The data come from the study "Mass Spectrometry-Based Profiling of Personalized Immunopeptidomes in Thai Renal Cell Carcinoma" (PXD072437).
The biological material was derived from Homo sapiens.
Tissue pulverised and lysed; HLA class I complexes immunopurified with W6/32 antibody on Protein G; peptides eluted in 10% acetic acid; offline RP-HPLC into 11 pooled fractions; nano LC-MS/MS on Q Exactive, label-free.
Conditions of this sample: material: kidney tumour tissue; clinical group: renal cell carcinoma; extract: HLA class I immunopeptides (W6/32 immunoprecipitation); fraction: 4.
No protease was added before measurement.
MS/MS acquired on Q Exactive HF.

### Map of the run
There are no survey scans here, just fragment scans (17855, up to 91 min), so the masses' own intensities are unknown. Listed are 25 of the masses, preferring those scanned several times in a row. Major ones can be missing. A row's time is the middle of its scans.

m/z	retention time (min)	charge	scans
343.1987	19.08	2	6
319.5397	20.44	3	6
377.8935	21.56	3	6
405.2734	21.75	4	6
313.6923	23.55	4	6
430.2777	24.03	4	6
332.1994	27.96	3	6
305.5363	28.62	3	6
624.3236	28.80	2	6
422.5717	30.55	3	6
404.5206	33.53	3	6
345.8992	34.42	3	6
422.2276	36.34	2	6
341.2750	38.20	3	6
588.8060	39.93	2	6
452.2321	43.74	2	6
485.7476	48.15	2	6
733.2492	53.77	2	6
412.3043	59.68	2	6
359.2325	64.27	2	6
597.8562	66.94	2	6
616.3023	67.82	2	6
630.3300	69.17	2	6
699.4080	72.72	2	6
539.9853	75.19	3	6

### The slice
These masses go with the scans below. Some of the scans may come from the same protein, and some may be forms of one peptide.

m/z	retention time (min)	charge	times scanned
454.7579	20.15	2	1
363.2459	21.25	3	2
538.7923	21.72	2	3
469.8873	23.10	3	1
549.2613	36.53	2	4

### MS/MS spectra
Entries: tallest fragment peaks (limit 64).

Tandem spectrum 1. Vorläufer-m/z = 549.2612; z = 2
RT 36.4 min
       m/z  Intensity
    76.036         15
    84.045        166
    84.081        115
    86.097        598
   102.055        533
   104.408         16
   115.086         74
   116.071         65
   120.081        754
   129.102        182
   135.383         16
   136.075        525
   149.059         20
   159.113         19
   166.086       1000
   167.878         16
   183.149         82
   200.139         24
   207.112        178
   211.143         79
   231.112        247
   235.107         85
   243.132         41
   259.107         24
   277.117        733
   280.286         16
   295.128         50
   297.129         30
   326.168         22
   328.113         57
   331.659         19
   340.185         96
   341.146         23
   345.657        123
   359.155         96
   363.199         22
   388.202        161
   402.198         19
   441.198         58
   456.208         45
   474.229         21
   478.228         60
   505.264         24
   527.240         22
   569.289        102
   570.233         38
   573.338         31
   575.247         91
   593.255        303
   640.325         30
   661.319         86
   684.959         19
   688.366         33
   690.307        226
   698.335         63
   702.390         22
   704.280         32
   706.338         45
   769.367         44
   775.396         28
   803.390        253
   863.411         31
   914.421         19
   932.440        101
Proposed sequence: YAKDDPLEF [secure]
Source protein: Integrin alpha-V (ITGAV, P06756)
Fragment matches:
| m/z | ion |
|---|---|
| 84.045 | imm. E-H2O |
| 84.081 | imm. K-NH3 |
| 86.097 | imm. L/I |
| 102.055 | imm. E |
| 120.081 | imm. F |
| 136.075 | imm. Y |
| 166.086 | y1 |
| 183.149 | internal PL-CO |
| 200.139 | internal AK |
| 207.112 | a2 |
| 211.143 | internal PL |
| 235.107 | b2 |
| 243.132 | internal LE |
| 277.117 | y2-H2O |
| 295.128 | y2 |
| 297.129 | b5^2 |
| 326.168 | internal DPL |
| 328.113 | internal DDP |
| 340.185 | internal PLE |
| 345.657 | b6^2 |
| 359.155 | internal KDD |
| 363.199 | b3 |
| 402.198 | b7^2 |
| 441.198 | internal DDPL |
| 456.208 | internal KDDP |
| 478.228 | b4 |
| 505.264 | y4 |
| 575.247 | b5-H2O |
| 593.255 | b5 |
| 690.307 | b6 |
| 775.396 | a7 |
| 803.390 | b7 |
| 863.411 | y7 |
| 914.421 | b8-H2O |
| 932.440 | b8 |

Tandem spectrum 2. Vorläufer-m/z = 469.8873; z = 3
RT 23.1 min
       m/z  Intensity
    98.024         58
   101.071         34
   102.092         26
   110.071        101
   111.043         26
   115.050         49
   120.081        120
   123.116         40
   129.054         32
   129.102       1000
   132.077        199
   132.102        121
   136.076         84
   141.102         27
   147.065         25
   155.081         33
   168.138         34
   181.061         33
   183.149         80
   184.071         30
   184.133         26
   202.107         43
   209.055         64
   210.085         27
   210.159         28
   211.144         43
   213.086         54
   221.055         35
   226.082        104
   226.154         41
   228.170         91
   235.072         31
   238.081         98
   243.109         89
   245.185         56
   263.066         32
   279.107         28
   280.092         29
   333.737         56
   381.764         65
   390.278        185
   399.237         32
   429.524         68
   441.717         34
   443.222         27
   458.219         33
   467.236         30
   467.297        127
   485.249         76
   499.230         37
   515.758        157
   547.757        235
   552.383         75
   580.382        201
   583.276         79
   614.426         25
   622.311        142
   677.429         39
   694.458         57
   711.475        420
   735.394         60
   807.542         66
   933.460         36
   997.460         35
Proposed sequence: NQAPDM[Oxidation]LHRFY [secure]
Source protein: Ras GTPase-activating protein-binding protein 1 (G3BP1, Q13283)
Fragment matches:
| m/z | ion |
|---|---|
| 101.071 | imm. Q |
| 110.071 | imm. H |
| 120.081 | imm. F |
| 136.076 | imm. Y |
| 226.082 | b2-NH3 |
| 243.109 | b2 |
| 441.717 | y6^2 |
| 467.236 | y3-H2O |
| 485.249 | y3 |
| 499.230 | y7^2 |
| 515.758 | y8-CH4SO^2 |
| 547.757 | y8^2 |
| 583.276 | y9^2 |
| 622.311 | y4 |
| 735.394 | y5 |
| 933.460 | y7-CH4SO |
| 997.460 | y7 |

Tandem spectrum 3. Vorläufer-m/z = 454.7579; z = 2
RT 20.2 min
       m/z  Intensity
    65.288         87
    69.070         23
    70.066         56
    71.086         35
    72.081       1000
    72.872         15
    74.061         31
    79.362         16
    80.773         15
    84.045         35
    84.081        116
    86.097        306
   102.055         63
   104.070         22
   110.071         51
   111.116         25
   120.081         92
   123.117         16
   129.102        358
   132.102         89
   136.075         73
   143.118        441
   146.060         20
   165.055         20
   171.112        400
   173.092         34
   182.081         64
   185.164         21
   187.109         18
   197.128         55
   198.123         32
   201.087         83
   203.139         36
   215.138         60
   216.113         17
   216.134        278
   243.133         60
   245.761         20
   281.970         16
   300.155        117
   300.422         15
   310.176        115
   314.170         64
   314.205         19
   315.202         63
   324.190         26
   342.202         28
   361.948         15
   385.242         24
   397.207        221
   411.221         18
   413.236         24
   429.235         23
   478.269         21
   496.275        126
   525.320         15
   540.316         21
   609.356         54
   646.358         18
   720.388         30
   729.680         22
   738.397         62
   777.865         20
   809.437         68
Proposed sequence: VAEIVSKY [secure]
Source protein: Integrin alpha-V (ITGAV, P06756)
Fragment matches:
| m/z | ion |
|---|---|
| 72.081 | imm. V |
| 84.045 | imm. E-H2O |
| 84.081 | imm. K-NH3 |
| 86.097 | imm. L/I |
| 102.055 | imm. E |
| 136.075 | imm. Y |
| 143.118 | a2 |
| 171.112 | b2 |
| 173.092 | internal AE-CO |
| 182.081 | y1 |
| 187.109 | internal VS |
| 198.123 | internal SK-H2O |
| 201.087 | internal AE |
| 215.138 | internal EI-CO |
| 216.134 | internal SK |
| 243.133 | internal EI |
| 300.155 | b3 |
| 310.176 | y2 |
| 314.170 | internal AEI |
| 315.202 | internal VSK |
| 324.190 | internal EIV-H2O |
| 342.202 | internal EIV |
| 385.242 | a4 |
| 397.207 | y3 |
| 413.236 | b4 |
| 429.235 | internal EIVS |
| 478.269 | y4-H2O |
| 496.275 | y4 |
| 609.356 | y5 |
| 720.388 | y6-H2O |
| 738.397 | y6 |
| 809.437 | y7 |

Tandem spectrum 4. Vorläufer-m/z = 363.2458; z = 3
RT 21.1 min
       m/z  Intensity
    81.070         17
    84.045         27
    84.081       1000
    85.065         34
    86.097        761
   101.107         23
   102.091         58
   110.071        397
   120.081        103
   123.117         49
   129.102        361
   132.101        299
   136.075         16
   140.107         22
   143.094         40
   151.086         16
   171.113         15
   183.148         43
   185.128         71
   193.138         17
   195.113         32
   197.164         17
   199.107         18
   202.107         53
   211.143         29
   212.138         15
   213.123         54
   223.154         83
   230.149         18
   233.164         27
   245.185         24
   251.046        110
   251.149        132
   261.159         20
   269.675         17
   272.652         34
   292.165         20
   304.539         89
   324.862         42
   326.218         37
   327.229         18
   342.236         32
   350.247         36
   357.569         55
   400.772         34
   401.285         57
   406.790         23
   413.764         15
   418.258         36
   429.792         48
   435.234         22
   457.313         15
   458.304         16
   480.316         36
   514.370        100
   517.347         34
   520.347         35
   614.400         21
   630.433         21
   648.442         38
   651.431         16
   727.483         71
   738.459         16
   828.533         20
Proposed sequence: KTPLKKFLL [secure]
Source protein: Long-chain-fatty-acid--CoA ligase 5 (ACSL5, Q9ULC5)
Fragment matches:
| m/z | ion |
|---|---|
| 84.081 | imm. K-NH3 |
| 86.097 | imm. L/I |
| 101.107 | a1 |
| 120.081 | imm. F |
| 132.101 | y1 |
| 212.138 | b2-H2O |
| 213.123 | b2-NH3 |
| 230.149 | b2 |
| 245.185 | y2 |
| 357.569 | p-NH3^3 |
| 413.764 | b7-NH3^2 |
| 429.792 | y7^2 |
| 480.316 | y8^2 |
| 517.347 | internal LKKF |
| 520.347 | y4 |
| 614.400 | internal PLKKF |
| 648.442 | y5 |
| 727.483 | internal PLKKFL |

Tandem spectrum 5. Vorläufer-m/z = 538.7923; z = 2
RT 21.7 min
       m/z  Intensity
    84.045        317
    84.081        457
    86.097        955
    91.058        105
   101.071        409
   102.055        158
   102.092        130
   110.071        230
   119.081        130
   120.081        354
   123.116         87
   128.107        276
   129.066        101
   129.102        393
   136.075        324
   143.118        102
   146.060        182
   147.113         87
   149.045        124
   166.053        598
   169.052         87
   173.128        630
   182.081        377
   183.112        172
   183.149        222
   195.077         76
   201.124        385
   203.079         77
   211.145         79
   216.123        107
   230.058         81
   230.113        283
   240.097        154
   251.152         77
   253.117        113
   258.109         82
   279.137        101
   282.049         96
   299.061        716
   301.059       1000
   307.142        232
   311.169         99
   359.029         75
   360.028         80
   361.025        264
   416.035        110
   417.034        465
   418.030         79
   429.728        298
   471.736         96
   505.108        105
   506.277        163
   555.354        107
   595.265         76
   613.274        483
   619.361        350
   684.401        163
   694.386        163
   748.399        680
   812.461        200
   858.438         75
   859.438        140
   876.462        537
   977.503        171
Proposed sequence: VTQELRALM[Oxidation] [secure]
Source protein: Apolipoprotein E (APOE, P02649)
Fragment matches:
| m/z | ion |
|---|---|
| 84.045 | imm. E-H2O |
| 86.097 | imm. L/I |
| 101.071 | imm. Q |
| 102.055 | imm. E |
| 166.053 | y1 |
| 173.128 | a2 |
| 183.112 | b2-H2O |
| 201.124 | b2 |
| 279.137 | y2 |
| 311.169 | b3-H2O |
| 429.728 | y7-H2O^2 |
| 506.277 | y4 |
| 555.354 | y5-CH4SO |
| 619.361 | y5 |
| 684.401 | y6-CH4SO |
| 748.399 | y6 |
| 812.461 | y7-CH4SO |
| 858.438 | y7-H2O |
| 859.438 | y7-NH3 |
| 876.462 | y7 |
| 977.503 | y8 |

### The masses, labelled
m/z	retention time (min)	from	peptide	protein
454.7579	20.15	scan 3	VAEIVSKY	ITGAV
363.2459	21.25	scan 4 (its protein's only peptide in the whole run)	KTPLKKFLL	ACSL5 (rests on one peptide)
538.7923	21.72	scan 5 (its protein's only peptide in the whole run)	VTQELRALM[Oxidation]	APOE (rests on one peptide)
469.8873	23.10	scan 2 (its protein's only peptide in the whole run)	NQAPDM[Oxidation]LHRFY	G3BP1 (rests on one peptide)
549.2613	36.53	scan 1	YAKDDPLEF	ITGAV

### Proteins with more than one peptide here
- Scans 1 and 3: 2 peptides of Integrin alpha-V (ITGAV, P06756). These scans cover residues 110-118 and 218-225 of its 1048 residues.